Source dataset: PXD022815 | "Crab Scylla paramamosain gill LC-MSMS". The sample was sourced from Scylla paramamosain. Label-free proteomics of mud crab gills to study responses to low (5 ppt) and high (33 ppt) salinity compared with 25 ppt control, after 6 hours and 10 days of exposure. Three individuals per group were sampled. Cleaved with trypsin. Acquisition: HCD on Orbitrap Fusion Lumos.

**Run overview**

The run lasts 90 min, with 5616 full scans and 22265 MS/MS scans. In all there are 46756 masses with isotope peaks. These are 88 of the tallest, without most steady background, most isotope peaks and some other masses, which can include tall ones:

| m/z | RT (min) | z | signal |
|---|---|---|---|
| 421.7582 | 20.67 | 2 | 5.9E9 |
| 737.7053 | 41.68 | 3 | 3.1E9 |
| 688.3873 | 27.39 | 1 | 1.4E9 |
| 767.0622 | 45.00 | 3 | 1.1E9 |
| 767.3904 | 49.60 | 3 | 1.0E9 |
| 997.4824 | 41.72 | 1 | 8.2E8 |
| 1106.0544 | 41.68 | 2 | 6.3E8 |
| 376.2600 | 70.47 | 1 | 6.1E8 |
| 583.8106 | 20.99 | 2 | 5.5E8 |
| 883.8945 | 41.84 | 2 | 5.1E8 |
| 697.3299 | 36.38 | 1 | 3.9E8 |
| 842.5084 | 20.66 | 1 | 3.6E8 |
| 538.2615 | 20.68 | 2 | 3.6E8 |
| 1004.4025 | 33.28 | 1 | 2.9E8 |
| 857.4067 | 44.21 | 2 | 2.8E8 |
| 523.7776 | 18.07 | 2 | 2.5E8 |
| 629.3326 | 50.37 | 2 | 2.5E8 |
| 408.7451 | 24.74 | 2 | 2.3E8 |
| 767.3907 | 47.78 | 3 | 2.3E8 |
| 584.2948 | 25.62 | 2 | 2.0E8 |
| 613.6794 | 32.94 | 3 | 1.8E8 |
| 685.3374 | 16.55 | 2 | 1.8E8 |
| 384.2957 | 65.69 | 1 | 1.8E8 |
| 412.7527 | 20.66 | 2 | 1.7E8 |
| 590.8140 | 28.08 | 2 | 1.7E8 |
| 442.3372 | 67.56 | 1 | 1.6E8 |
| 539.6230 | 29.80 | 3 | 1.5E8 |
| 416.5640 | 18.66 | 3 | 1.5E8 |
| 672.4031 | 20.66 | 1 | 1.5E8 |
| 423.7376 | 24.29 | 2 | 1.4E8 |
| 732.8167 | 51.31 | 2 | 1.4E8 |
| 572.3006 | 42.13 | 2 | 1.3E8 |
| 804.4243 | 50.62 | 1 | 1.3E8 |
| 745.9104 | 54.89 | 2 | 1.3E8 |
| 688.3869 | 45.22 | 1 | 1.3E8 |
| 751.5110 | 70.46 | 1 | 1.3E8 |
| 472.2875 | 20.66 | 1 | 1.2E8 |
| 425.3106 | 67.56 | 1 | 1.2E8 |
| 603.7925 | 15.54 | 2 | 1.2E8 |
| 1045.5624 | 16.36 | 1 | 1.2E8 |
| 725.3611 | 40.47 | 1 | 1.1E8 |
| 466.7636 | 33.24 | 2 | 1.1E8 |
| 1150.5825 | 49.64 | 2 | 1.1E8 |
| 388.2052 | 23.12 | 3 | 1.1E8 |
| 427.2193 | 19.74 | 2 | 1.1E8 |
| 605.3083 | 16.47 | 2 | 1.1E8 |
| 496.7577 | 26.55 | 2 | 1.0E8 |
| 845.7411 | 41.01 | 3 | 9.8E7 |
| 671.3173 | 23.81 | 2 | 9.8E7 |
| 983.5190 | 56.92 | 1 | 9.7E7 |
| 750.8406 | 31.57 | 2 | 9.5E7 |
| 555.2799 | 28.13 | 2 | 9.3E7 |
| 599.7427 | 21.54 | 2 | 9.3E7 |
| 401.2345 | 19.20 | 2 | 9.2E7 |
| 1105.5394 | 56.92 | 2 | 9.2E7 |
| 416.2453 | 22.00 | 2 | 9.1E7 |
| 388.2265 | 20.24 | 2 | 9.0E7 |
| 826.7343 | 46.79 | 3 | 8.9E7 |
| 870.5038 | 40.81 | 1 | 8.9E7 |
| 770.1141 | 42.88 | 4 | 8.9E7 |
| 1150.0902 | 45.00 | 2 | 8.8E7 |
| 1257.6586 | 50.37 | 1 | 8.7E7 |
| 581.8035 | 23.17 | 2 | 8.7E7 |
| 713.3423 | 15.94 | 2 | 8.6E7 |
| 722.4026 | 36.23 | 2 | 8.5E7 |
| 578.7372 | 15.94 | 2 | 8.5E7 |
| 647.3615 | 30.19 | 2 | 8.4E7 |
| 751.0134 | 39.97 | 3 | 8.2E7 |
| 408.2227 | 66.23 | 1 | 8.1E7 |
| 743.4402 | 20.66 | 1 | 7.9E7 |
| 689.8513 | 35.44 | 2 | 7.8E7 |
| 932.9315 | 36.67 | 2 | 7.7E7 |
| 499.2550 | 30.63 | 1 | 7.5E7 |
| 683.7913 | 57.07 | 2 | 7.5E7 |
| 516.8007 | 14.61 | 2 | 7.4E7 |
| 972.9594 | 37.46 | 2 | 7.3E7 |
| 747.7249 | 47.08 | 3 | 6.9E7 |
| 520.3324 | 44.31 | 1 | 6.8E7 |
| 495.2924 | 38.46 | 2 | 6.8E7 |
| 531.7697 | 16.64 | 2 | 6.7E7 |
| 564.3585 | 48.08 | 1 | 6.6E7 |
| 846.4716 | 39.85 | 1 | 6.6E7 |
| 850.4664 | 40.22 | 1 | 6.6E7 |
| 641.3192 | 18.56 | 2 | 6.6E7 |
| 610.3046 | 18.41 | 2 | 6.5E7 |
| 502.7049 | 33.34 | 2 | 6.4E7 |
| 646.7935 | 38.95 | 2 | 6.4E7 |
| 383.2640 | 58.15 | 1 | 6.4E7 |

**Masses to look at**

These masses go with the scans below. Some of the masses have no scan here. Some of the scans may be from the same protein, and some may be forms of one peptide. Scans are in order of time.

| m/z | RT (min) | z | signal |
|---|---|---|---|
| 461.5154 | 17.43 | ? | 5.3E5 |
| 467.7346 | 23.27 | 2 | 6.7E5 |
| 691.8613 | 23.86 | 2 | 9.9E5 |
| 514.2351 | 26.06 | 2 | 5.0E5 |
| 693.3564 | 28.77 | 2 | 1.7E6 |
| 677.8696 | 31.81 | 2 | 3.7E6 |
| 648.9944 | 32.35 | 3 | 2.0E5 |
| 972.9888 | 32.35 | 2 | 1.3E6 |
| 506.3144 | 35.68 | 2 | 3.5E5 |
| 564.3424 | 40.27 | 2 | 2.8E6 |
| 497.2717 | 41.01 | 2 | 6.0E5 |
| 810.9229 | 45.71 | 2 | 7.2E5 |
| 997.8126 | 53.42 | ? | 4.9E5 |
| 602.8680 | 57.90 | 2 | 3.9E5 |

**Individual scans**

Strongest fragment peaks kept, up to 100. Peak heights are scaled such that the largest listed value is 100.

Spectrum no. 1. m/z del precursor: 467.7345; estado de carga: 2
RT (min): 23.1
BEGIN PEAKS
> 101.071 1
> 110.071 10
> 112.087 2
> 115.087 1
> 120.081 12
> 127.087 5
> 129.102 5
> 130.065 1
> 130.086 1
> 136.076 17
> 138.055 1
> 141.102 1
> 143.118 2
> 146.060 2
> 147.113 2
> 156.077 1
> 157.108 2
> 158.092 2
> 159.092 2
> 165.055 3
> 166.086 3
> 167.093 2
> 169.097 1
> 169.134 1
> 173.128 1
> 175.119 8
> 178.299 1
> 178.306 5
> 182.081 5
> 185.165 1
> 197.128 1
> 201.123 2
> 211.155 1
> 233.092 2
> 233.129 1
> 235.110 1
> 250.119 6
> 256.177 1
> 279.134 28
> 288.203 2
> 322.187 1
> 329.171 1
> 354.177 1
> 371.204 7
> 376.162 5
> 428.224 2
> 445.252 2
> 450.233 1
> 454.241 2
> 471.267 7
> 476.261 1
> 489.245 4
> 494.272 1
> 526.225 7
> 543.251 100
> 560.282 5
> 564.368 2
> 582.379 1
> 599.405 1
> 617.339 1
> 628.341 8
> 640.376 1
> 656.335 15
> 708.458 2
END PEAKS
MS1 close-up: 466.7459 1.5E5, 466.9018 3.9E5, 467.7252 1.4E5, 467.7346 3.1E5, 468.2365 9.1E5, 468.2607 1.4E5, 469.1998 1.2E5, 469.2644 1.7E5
What it could be:
  RVDGDLPY (secure, 99%)
From: Basement membrane-specific heparan sulfate proteoglycan core protein (O3P69_003490, A0AAW0UMJ9)
Peak identities: 112.09 is R-NH3 immonium; 136.08 is Y immonium; 182.08 is y1; 256.18 is b2; 279.13 is y2; 354.18 is b3-NH3; 371.20 is b3; 428.22 is b4; 526.23 is b5-NH3; 543.25 is b5; 628.34 is a6; 656.34 is b6

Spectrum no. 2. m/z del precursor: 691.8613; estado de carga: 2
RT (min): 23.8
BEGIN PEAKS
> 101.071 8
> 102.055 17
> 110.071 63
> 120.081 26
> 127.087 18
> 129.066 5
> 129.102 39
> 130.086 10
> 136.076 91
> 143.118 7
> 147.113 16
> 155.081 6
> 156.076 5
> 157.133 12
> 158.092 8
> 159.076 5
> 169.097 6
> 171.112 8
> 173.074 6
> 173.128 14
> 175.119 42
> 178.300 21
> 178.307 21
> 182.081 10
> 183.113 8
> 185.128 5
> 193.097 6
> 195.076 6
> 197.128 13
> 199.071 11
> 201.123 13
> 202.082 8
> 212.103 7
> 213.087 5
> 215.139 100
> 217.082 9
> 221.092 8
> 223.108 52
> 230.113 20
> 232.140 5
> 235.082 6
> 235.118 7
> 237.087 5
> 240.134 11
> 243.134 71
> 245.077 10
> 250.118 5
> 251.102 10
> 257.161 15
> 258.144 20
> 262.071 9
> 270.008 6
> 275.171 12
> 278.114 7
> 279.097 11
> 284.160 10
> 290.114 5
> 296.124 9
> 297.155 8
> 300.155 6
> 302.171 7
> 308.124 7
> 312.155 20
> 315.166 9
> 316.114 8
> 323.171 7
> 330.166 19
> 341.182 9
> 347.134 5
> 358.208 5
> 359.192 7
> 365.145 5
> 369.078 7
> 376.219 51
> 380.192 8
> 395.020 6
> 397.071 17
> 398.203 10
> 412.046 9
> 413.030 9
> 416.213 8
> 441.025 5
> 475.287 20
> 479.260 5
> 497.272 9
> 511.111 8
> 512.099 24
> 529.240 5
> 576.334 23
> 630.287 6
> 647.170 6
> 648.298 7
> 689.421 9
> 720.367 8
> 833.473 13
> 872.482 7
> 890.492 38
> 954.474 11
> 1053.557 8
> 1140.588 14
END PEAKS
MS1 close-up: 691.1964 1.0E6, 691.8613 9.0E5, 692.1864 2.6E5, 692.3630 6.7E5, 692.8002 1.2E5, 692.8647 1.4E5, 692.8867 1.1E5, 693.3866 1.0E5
What it could be:
  LESYGGSLTVTQK (secure, 99%)
From: Basement membrane-specific heparan sulfate proteoglycan core protein (O3P69_003490, A0AAW0UMJ9)
Peak identities: 101.07 is Q immonium; 102.06 is E immonium; 129.10 is y1-H2O; 130.09 is y1-NH3; 136.08 is Y immonium; 147.11 is y1; 202.08 is GGS internal; 215.14 is a2; 243.13 is b2; 257.16 is y2-H2O; 258.14 is y2-NH3; 275.17 is y2; 278.11 is YGG internal; 290.11 is SYG-H2O internal; 302.17 is a3; 308.12 is SYG internal; 312.16 is b3-H2O; 315.17 is GGSL internal; 330.17 is b3; 358.21 is y3-H2O; 359.19 is y3-NH3; 365.15 is SYGG internal; 376.22 is y3; 475.29 is y4; 576.33 is y5; 689.42 is y6; 833.47 is y8; 872.48 is y9-H2O; 890.49 is y9; 1053.56 is y10; 1140.59 is y11

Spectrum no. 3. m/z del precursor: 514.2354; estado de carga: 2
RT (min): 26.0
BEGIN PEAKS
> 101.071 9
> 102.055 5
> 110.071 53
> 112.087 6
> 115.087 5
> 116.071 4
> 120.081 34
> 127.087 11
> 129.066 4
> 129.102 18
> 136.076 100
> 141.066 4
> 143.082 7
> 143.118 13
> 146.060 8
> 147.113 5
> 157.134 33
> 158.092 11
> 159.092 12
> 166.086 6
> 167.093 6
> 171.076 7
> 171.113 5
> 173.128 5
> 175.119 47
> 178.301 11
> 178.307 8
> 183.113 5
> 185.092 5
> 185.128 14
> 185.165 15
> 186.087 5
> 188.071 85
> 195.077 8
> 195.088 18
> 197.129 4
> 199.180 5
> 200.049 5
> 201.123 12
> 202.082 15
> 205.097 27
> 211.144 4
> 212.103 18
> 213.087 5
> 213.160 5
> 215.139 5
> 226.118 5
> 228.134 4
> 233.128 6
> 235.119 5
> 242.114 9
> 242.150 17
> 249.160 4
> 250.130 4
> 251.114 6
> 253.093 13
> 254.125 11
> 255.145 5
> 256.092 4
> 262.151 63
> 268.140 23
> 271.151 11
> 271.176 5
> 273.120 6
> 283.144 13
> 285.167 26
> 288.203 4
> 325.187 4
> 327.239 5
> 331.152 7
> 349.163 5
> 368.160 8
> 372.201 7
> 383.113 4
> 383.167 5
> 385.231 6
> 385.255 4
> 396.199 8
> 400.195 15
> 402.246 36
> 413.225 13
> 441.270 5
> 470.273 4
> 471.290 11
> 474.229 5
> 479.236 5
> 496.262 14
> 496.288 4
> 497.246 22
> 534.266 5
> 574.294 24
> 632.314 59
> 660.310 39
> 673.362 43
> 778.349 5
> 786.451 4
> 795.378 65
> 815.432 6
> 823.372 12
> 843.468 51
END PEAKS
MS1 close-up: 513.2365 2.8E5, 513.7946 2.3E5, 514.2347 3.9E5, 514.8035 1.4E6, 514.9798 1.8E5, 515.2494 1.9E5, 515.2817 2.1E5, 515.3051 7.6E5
What it could be:
  NREPYYW (uncertain, 60%)
From: Basement membrane-specific heparan sulfate proteoglycan core protein (O3P69_003490, A0AAW0UMJ9), if the peptide is right
Peak identities: 102.06 is E immonium; 112.09 is R-NH3 immonium; 136.08 is Y immonium; 159.09 is W immonium; 205.10 is y1; 254.13 is b2-NH3; 271.15 is b2; 368.16 is y2; 372.20 is a3; 383.17 is b3-NH3; 400.20 is b3; 479.24 is b4-H2O; 497.25 is b4; 632.31 is a5; 660.31 is b5; 795.38 is a6; 823.37 is b6

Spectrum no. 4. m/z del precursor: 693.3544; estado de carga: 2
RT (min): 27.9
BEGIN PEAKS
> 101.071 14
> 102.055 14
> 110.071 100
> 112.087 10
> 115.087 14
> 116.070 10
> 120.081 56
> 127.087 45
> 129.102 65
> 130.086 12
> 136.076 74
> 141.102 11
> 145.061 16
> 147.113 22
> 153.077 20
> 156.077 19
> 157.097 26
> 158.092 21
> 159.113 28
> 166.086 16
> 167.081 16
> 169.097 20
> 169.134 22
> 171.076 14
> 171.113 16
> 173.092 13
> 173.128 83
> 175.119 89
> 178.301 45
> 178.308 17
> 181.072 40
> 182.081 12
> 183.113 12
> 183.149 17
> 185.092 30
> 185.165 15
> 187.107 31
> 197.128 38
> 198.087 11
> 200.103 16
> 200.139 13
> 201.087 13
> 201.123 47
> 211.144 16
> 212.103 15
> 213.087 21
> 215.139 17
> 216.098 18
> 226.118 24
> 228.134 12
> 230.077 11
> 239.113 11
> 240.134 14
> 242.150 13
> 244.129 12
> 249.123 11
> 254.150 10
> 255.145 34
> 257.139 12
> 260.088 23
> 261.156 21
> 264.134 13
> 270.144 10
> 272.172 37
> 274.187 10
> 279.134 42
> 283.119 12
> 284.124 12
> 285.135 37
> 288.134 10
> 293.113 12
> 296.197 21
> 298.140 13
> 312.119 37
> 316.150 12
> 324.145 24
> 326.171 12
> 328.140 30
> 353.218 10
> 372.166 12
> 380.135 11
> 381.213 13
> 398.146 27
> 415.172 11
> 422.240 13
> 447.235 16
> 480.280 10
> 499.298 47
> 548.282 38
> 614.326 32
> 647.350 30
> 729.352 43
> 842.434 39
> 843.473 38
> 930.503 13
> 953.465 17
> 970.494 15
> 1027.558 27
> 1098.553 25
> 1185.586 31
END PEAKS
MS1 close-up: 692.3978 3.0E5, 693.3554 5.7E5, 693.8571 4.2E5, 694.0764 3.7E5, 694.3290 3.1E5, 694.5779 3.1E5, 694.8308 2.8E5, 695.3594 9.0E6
What it could be:
  VSGDPSPVVTWNK (probable, 90%)
From: Basement membrane-specific heparan sulfate proteoglycan core protein (O3P69_003490, A0AAW0UMJ9)
Peak identities: 129.10 is y1-H2O; 130.09 is y1-NH3; 147.11 is y1; 159.11 is a2; 169.10 is b2-H2O; 187.11 is b2; 226.12 is b3-H2O; 244.13 is b3; 261.16 is y2; 422.24 is y7^2+; 447.24 is y3; 548.28 is y4; 647.35 is y5; 843.47 is y7; 930.50 is y8; 1027.56 is y9

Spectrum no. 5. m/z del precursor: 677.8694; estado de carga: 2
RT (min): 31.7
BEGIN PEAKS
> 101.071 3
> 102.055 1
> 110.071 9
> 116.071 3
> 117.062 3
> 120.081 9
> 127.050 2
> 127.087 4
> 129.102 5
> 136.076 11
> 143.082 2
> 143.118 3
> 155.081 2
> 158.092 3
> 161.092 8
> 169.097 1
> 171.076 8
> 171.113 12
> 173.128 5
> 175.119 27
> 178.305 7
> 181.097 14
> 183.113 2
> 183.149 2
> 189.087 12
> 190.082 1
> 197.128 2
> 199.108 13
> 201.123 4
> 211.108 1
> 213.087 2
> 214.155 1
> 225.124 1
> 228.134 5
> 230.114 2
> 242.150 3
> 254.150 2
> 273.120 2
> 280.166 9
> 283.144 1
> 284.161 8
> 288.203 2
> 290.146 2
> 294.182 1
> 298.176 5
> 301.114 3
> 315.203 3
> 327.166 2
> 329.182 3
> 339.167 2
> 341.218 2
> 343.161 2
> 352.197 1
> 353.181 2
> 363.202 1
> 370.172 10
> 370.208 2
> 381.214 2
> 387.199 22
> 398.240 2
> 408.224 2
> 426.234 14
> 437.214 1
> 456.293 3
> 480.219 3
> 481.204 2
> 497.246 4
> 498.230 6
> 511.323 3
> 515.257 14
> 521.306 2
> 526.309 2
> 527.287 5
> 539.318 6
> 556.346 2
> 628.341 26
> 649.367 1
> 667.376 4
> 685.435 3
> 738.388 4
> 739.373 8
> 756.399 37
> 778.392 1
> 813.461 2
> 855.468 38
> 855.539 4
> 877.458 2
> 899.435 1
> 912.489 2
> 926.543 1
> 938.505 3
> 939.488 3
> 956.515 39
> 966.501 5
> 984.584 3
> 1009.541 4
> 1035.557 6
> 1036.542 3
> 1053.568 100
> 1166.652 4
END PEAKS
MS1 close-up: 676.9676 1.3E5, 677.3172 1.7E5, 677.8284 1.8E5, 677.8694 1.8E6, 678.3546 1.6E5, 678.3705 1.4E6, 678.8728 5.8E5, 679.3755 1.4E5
What it could be:
  TSLPTVQIQPDR (secure, 99%)
From: Basement membrane-specific heparan sulfate proteoglycan core protein (O3P69_003490, A0AAW0UMJ9)
Peak identities: 101.07 is Q immonium; 158.09 is y1-NH3; 161.09 is a2; 171.08 is b2-H2O; 171.11 is PT-CO internal; 173.13 is SL-CO internal; 175.12 is y1; 181.10 is PT-H2O internal; 183.11 is SL-H2O internal; 189.09 is b2; 199.11 is PT internal; 201.12 is SL internal; 213.09 is PD internal; 214.16 is QI-CO internal; 228.13 is VQ internal; 242.15 is QI internal; 273.12 is y2-NH3; 280.17 is SLP-H2O internal; 284.16 is b3-H2O; 290.15 is y2; 298.18 is SLP internal; 329.18 is TVQ internal; 341.22 is VQI internal; 370.17 is y3-NH3; 370.21 is QIQ internal; 381.21 is b4-H2O; 387.20 is y3; 426.23 is PTVQ internal; 497.25 is y4-H2O; 498.23 is y4-NH3; 515.26 is y4; 527.29 is y9^2+; 539.32 is PTVQI internal; 628.34 is y5; 667.38 is PTVQIQ internal; 738.39 is y6-H2O; 739.37 is y6-NH3; 756.40 is y6; 855.47 is y7; 938.51 is y8-H2O; 939.49 is y8-NH3; 956.52 is y8; 1035.56 is y9-H2O; 1036.54 is y9-NH3; 1053.57 is y9; 1166.65 is y10

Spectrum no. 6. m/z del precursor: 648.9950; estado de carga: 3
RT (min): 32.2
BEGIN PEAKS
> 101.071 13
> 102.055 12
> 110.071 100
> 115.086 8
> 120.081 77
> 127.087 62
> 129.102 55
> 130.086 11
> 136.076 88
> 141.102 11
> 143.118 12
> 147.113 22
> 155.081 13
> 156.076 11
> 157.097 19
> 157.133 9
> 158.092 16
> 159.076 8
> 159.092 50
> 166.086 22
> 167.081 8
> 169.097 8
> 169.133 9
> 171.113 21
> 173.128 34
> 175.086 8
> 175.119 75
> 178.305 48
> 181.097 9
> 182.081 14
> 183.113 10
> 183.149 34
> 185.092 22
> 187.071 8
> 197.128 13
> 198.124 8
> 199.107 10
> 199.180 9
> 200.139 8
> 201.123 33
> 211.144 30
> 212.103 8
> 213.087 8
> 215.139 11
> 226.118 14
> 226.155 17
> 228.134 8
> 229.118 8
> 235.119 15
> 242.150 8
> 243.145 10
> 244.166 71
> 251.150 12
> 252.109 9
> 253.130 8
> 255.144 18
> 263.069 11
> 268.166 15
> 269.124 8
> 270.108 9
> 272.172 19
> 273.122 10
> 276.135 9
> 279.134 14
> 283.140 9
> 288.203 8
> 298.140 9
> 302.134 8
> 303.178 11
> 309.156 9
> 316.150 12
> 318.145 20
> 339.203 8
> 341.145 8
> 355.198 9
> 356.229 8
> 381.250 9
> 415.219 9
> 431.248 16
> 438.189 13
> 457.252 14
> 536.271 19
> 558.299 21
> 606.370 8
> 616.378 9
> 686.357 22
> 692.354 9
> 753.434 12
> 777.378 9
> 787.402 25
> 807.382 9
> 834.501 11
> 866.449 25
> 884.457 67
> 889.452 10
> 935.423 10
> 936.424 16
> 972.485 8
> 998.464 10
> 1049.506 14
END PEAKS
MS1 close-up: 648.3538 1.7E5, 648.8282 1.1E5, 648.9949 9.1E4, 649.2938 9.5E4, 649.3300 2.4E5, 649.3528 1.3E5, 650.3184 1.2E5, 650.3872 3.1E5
What it could be:
  LSDVIM[Oxidation]DTAVPTQTGQPR (secure, 99%)
From: Basement membrane-specific heparan sulfate proteoglycan core protein (O3P69_003490, A0AAW0UMJ9)
Peak identities: 101.07 is Q immonium; 158.09 is y1-NH3; 173.13 is a2; 175.12 is y1; 183.11 is b2-H2O; 201.12 is b2; 255.14 is y2-NH3; 268.17 is AVP internal; 272.17 is y2; 283.14 is GQP internal; 298.14 is b3-H2O; 302.13 is SDV internal; 316.15 is b3; 415.22 is b4; 457.25 is y4; 558.30 is y5; 686.36 is y6; 787.40 is y7; 866.45 is y8-H2O; 884.46 is y8

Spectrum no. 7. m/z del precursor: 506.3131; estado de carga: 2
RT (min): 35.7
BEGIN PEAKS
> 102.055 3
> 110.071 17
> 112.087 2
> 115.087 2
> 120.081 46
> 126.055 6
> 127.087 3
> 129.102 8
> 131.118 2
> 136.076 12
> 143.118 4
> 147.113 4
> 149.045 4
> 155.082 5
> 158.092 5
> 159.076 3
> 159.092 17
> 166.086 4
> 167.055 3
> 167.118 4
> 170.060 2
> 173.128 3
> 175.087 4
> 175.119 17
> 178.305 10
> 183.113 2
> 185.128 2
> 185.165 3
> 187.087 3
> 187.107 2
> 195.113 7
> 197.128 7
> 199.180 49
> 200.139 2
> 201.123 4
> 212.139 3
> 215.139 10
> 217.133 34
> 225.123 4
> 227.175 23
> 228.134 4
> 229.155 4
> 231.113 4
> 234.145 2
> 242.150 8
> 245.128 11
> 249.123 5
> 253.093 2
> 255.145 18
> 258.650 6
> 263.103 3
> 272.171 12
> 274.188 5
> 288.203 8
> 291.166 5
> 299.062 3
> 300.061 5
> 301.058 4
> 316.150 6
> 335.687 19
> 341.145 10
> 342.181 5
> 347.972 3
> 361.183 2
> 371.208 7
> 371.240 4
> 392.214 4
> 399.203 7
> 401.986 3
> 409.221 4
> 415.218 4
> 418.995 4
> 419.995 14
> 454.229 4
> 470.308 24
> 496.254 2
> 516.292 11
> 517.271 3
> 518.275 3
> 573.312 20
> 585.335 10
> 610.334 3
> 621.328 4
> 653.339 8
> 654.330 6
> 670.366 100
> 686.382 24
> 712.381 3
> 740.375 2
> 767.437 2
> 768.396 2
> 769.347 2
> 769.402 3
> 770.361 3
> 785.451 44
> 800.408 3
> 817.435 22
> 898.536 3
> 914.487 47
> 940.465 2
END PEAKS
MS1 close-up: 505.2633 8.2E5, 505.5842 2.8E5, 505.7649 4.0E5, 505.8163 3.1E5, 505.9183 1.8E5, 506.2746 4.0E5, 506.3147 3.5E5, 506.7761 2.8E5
What it could be:
  LIVTDVVPR (secure, 99%)
From: Basement membrane-specific heparan sulfate proteoglycan core protein (O3P69_003490, A0AAW0UMJ9)
Peak identities: 112.09 is R-NH3 immonium; 158.09 is y1-NH3; 175.12 is y1; 199.18 is a2; 227.18 is b2; 255.15 is y2-NH3; 272.17 is y2; 316.15 is VTD internal; 371.24 is y3; 415.22 is VTDV internal; 470.31 is y4; 585.34 is y5; 686.38 is y6; 767.44 is y7-H2O; 785.45 is y7; 898.54 is y8

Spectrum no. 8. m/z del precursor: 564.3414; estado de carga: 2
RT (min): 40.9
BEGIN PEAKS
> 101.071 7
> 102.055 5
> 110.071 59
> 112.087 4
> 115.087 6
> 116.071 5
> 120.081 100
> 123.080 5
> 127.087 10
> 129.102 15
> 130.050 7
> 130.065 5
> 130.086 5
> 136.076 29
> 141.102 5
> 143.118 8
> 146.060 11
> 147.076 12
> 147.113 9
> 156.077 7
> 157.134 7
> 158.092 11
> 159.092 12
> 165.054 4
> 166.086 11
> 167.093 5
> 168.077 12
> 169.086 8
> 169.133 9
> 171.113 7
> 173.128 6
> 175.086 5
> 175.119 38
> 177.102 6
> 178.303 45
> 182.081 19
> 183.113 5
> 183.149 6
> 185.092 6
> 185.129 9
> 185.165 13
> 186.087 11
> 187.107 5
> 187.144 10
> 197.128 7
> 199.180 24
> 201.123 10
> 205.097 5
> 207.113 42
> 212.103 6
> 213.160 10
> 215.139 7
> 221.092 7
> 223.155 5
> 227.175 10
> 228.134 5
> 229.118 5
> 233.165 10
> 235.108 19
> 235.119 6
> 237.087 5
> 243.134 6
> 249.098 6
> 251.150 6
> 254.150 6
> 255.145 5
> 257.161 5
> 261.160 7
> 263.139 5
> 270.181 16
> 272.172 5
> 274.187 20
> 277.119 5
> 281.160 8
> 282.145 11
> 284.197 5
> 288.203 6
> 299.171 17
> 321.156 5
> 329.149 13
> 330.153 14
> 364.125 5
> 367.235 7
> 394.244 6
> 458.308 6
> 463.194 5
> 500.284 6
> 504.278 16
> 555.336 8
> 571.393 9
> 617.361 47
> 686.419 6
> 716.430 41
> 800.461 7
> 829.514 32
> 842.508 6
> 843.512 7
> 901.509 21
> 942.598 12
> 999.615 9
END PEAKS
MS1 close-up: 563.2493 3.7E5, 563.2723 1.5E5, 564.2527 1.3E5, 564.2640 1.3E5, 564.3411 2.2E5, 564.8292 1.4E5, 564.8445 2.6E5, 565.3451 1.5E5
What it could be:
  QGLLVITEVR (secure, 99%)
From: Basement membrane-specific heparan sulfate proteoglycan core protein (O3P69_003490, A0AAW0UMJ9)
Peak identities: 101.07 is a1; 102.06 is E immonium; 112.09 is R-NH3 immonium; 158.09 is a2; 168.08 is b2-H2O; 175.12 is y1; 186.09 is b2; 257.16 is y2-NH3; 274.19 is y2; 281.16 is b3-H2O; 282.15 is b3-NH3; 284.20 is GLL internal; 299.17 is b3; 394.24 is b4-H2O; 504.28 is y4; 555.34 is prec-H2O^2+; 617.36 is y5; 716.43 is y6; 829.51 is y7; 942.60 is y8; 999.62 is y9

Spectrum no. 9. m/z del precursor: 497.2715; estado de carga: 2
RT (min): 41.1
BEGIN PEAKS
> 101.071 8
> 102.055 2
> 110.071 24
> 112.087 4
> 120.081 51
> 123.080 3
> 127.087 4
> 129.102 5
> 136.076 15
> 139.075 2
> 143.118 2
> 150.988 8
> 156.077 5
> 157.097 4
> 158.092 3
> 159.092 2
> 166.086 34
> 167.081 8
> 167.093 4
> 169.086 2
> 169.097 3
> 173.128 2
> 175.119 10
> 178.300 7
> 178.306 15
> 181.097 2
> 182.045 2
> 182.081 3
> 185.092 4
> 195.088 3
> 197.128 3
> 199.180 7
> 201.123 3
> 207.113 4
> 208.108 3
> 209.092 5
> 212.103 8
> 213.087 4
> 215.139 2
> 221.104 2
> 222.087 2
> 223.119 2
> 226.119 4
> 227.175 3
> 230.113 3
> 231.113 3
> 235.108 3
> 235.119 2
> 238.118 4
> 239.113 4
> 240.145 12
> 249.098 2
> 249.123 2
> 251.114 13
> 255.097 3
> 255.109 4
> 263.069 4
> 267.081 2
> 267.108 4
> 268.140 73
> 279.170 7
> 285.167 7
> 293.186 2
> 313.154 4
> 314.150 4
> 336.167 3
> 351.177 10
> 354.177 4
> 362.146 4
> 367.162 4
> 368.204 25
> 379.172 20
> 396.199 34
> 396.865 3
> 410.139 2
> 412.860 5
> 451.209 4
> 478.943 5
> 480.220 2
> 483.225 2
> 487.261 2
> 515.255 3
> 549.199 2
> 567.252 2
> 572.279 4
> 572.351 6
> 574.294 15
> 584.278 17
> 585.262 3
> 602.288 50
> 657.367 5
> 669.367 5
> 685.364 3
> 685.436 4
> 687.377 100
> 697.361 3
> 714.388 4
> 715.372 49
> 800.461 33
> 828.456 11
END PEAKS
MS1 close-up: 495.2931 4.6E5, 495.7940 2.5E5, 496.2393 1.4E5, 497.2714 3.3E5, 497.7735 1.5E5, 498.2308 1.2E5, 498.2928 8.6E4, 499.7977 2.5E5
What it could be:
  DRVSGSILF (probable, 95%)
From: Basement membrane-specific heparan sulfate proteoglycan core protein (O3P69_003490, A0AAW0UMJ9)
Peak identities: 112.09 is R-NH3 immonium; 120.08 is F immonium; 166.09 is y1; 255.11 is b2-NH3; 279.17 is y2; 354.18 is b3-NH3; 487.26 is a5; 515.26 is b5; 574.29 is a6; 584.28 is b6-H2O; 585.26 is b6-NH3; 602.29 is b6; 687.38 is a7; 697.36 is b7-H2O; 715.37 is b7; 800.46 is a8; 828.46 is b8

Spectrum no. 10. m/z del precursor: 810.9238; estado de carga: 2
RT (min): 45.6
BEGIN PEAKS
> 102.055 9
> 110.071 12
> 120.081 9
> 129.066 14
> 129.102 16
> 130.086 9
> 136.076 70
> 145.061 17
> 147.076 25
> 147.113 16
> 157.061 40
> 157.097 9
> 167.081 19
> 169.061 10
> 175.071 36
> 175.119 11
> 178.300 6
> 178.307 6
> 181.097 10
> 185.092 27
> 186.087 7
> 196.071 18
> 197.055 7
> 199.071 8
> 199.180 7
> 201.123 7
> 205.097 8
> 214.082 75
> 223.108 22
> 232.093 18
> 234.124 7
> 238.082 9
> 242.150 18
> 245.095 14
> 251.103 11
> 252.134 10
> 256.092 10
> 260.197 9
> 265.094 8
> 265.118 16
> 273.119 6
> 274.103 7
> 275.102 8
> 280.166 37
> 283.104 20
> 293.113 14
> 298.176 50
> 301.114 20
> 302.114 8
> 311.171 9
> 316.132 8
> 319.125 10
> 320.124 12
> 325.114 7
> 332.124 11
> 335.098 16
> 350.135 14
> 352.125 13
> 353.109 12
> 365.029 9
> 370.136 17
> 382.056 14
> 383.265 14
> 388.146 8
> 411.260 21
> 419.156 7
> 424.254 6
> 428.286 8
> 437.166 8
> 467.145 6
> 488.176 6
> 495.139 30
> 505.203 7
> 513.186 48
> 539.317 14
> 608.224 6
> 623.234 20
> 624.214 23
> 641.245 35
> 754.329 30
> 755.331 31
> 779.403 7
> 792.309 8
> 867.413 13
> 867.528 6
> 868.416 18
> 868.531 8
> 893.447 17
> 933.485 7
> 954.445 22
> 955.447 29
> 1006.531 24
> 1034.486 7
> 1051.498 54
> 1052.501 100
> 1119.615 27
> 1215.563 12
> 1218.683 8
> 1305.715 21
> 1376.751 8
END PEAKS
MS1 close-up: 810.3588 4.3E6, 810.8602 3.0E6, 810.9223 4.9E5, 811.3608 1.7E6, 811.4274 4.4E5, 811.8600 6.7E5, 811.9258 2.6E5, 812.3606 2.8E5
What it could be:
  M[Oxidation]PASVIINGGELTFR (probable, 90%)
From: Basement membrane-specific heparan sulfate proteoglycan core protein (O3P69_003490, A0AAW0UMJ9)
Peak identities: 102.06 is E immonium; 120.08 is F immonium; 175.12 is y1; 181.10 is b2-CH4SO; 245.10 is b2; 252.13 is b3-CH4SO; 316.13 is b3; 779.40 is y7; 893.45 is y8; 1006.53 is y9; 1119.62 is y10; 1218.68 is y11; 1305.72 is y12; 1376.75 is y13

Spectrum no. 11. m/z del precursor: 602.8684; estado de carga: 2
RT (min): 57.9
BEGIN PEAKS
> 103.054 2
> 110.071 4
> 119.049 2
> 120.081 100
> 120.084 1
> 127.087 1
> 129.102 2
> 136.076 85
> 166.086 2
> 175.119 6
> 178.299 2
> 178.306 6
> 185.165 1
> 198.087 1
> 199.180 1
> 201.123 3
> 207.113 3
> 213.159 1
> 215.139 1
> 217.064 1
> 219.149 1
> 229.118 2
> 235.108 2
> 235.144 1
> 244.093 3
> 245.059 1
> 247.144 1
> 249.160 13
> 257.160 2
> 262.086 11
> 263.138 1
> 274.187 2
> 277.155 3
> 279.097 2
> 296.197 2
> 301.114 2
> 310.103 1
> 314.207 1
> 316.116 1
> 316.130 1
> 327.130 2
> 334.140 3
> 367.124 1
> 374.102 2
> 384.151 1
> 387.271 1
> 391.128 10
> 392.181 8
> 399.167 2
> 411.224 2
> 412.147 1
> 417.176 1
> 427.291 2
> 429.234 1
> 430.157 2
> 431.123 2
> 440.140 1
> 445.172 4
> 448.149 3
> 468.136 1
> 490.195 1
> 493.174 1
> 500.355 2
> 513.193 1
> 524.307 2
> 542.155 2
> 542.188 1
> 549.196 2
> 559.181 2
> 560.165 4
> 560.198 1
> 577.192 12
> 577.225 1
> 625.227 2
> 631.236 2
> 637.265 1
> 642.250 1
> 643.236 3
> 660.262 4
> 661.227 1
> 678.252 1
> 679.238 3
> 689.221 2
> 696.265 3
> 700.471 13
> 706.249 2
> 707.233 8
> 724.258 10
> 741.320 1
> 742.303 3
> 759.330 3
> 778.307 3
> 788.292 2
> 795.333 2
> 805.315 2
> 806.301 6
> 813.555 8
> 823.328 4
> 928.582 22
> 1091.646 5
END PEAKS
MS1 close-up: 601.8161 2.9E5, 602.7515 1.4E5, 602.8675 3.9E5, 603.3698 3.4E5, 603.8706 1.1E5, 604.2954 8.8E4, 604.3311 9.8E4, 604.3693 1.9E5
What it could be:
  LYDIVTLIVR (secure, 99%)
From: Basement membrane-specific heparan sulfate proteoglycan core protein (O3P69_003490, A0AAW0UMJ9)
Peak identities: 136.08 is Y immonium; 175.12 is y1; 249.16 is a2; 257.16 is y2-NH3; 274.19 is y2; 277.16 is b2; 296.20 is IVT-H2O internal; 314.21 is IVT internal; 387.27 is y3; 392.18 is b3; 427.29 is IVTL internal; 429.23 is DIVT internal; 500.36 is y4; 700.47 is y6; 813.56 is y7; 928.58 is y8; 1091.65 is y9

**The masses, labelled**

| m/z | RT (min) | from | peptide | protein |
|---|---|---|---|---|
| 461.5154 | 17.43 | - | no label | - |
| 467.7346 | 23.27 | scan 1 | RVDGDLPY | Basement membrane-specific heparan sulfate proteoglycan core protein (A0AAW0UMJ9) |
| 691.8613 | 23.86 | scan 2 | LESYGGSLTVTQK | Basement membrane-specific heparan sulfate proteoglycan core protein (A0AAW0UMJ9) |
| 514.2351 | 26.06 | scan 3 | NREPYYW (uncertain) | Basement membrane-specific heparan sulfate proteoglycan core protein (A0AAW0UMJ9), if the peptide is right |
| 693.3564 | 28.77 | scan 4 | VSGDPSPVVTWNK | Basement membrane-specific heparan sulfate proteoglycan core protein (A0AAW0UMJ9) |
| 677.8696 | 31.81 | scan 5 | TSLPTVQIQPDR | Basement membrane-specific heparan sulfate proteoglycan core protein (A0AAW0UMJ9) |
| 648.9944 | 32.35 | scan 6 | LSDVIM[Oxidation]DTAVPTQTGQPR | Basement membrane-specific heparan sulfate proteoglycan core protein (A0AAW0UMJ9) |
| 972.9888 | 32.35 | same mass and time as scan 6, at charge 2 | LSDVIM[Oxidation]DTAVPTQTGQPR | Basement membrane-specific heparan sulfate proteoglycan core protein (A0AAW0UMJ9) |
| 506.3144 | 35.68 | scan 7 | LIVTDVVPR | Basement membrane-specific heparan sulfate proteoglycan core protein (A0AAW0UMJ9) |
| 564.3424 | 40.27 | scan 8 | QGLLVITEVR | Basement membrane-specific heparan sulfate proteoglycan core protein (A0AAW0UMJ9) |
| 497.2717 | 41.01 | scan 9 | DRVSGSILF | Basement membrane-specific heparan sulfate proteoglycan core protein (A0AAW0UMJ9) |
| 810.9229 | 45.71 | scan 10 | M[Oxidation]PASVIINGGELTFR | Basement membrane-specific heparan sulfate proteoglycan core protein (A0AAW0UMJ9) |
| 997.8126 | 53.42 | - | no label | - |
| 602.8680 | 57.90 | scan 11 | LYDIVTLIVR | Basement membrane-specific heparan sulfate proteoglycan core protein (A0AAW0UMJ9) |

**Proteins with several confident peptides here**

- Scans 1, 2, 4, 5, 6, 7, 8, 9, 10 and 11: 10 peptides of Basement membrane-specific heparan sulfate proteoglycan core protein (O3P69_003490, A0AAW0UMJ9). These scans cover residues 814-826, 916-933, 1070-1079, 1296-1307, 1322-1334, 1660-1668, 1720-1734, 1843-1852, 1892-1899 and 2030-2038 of its 2735 residues. Scan 3 may belong here too.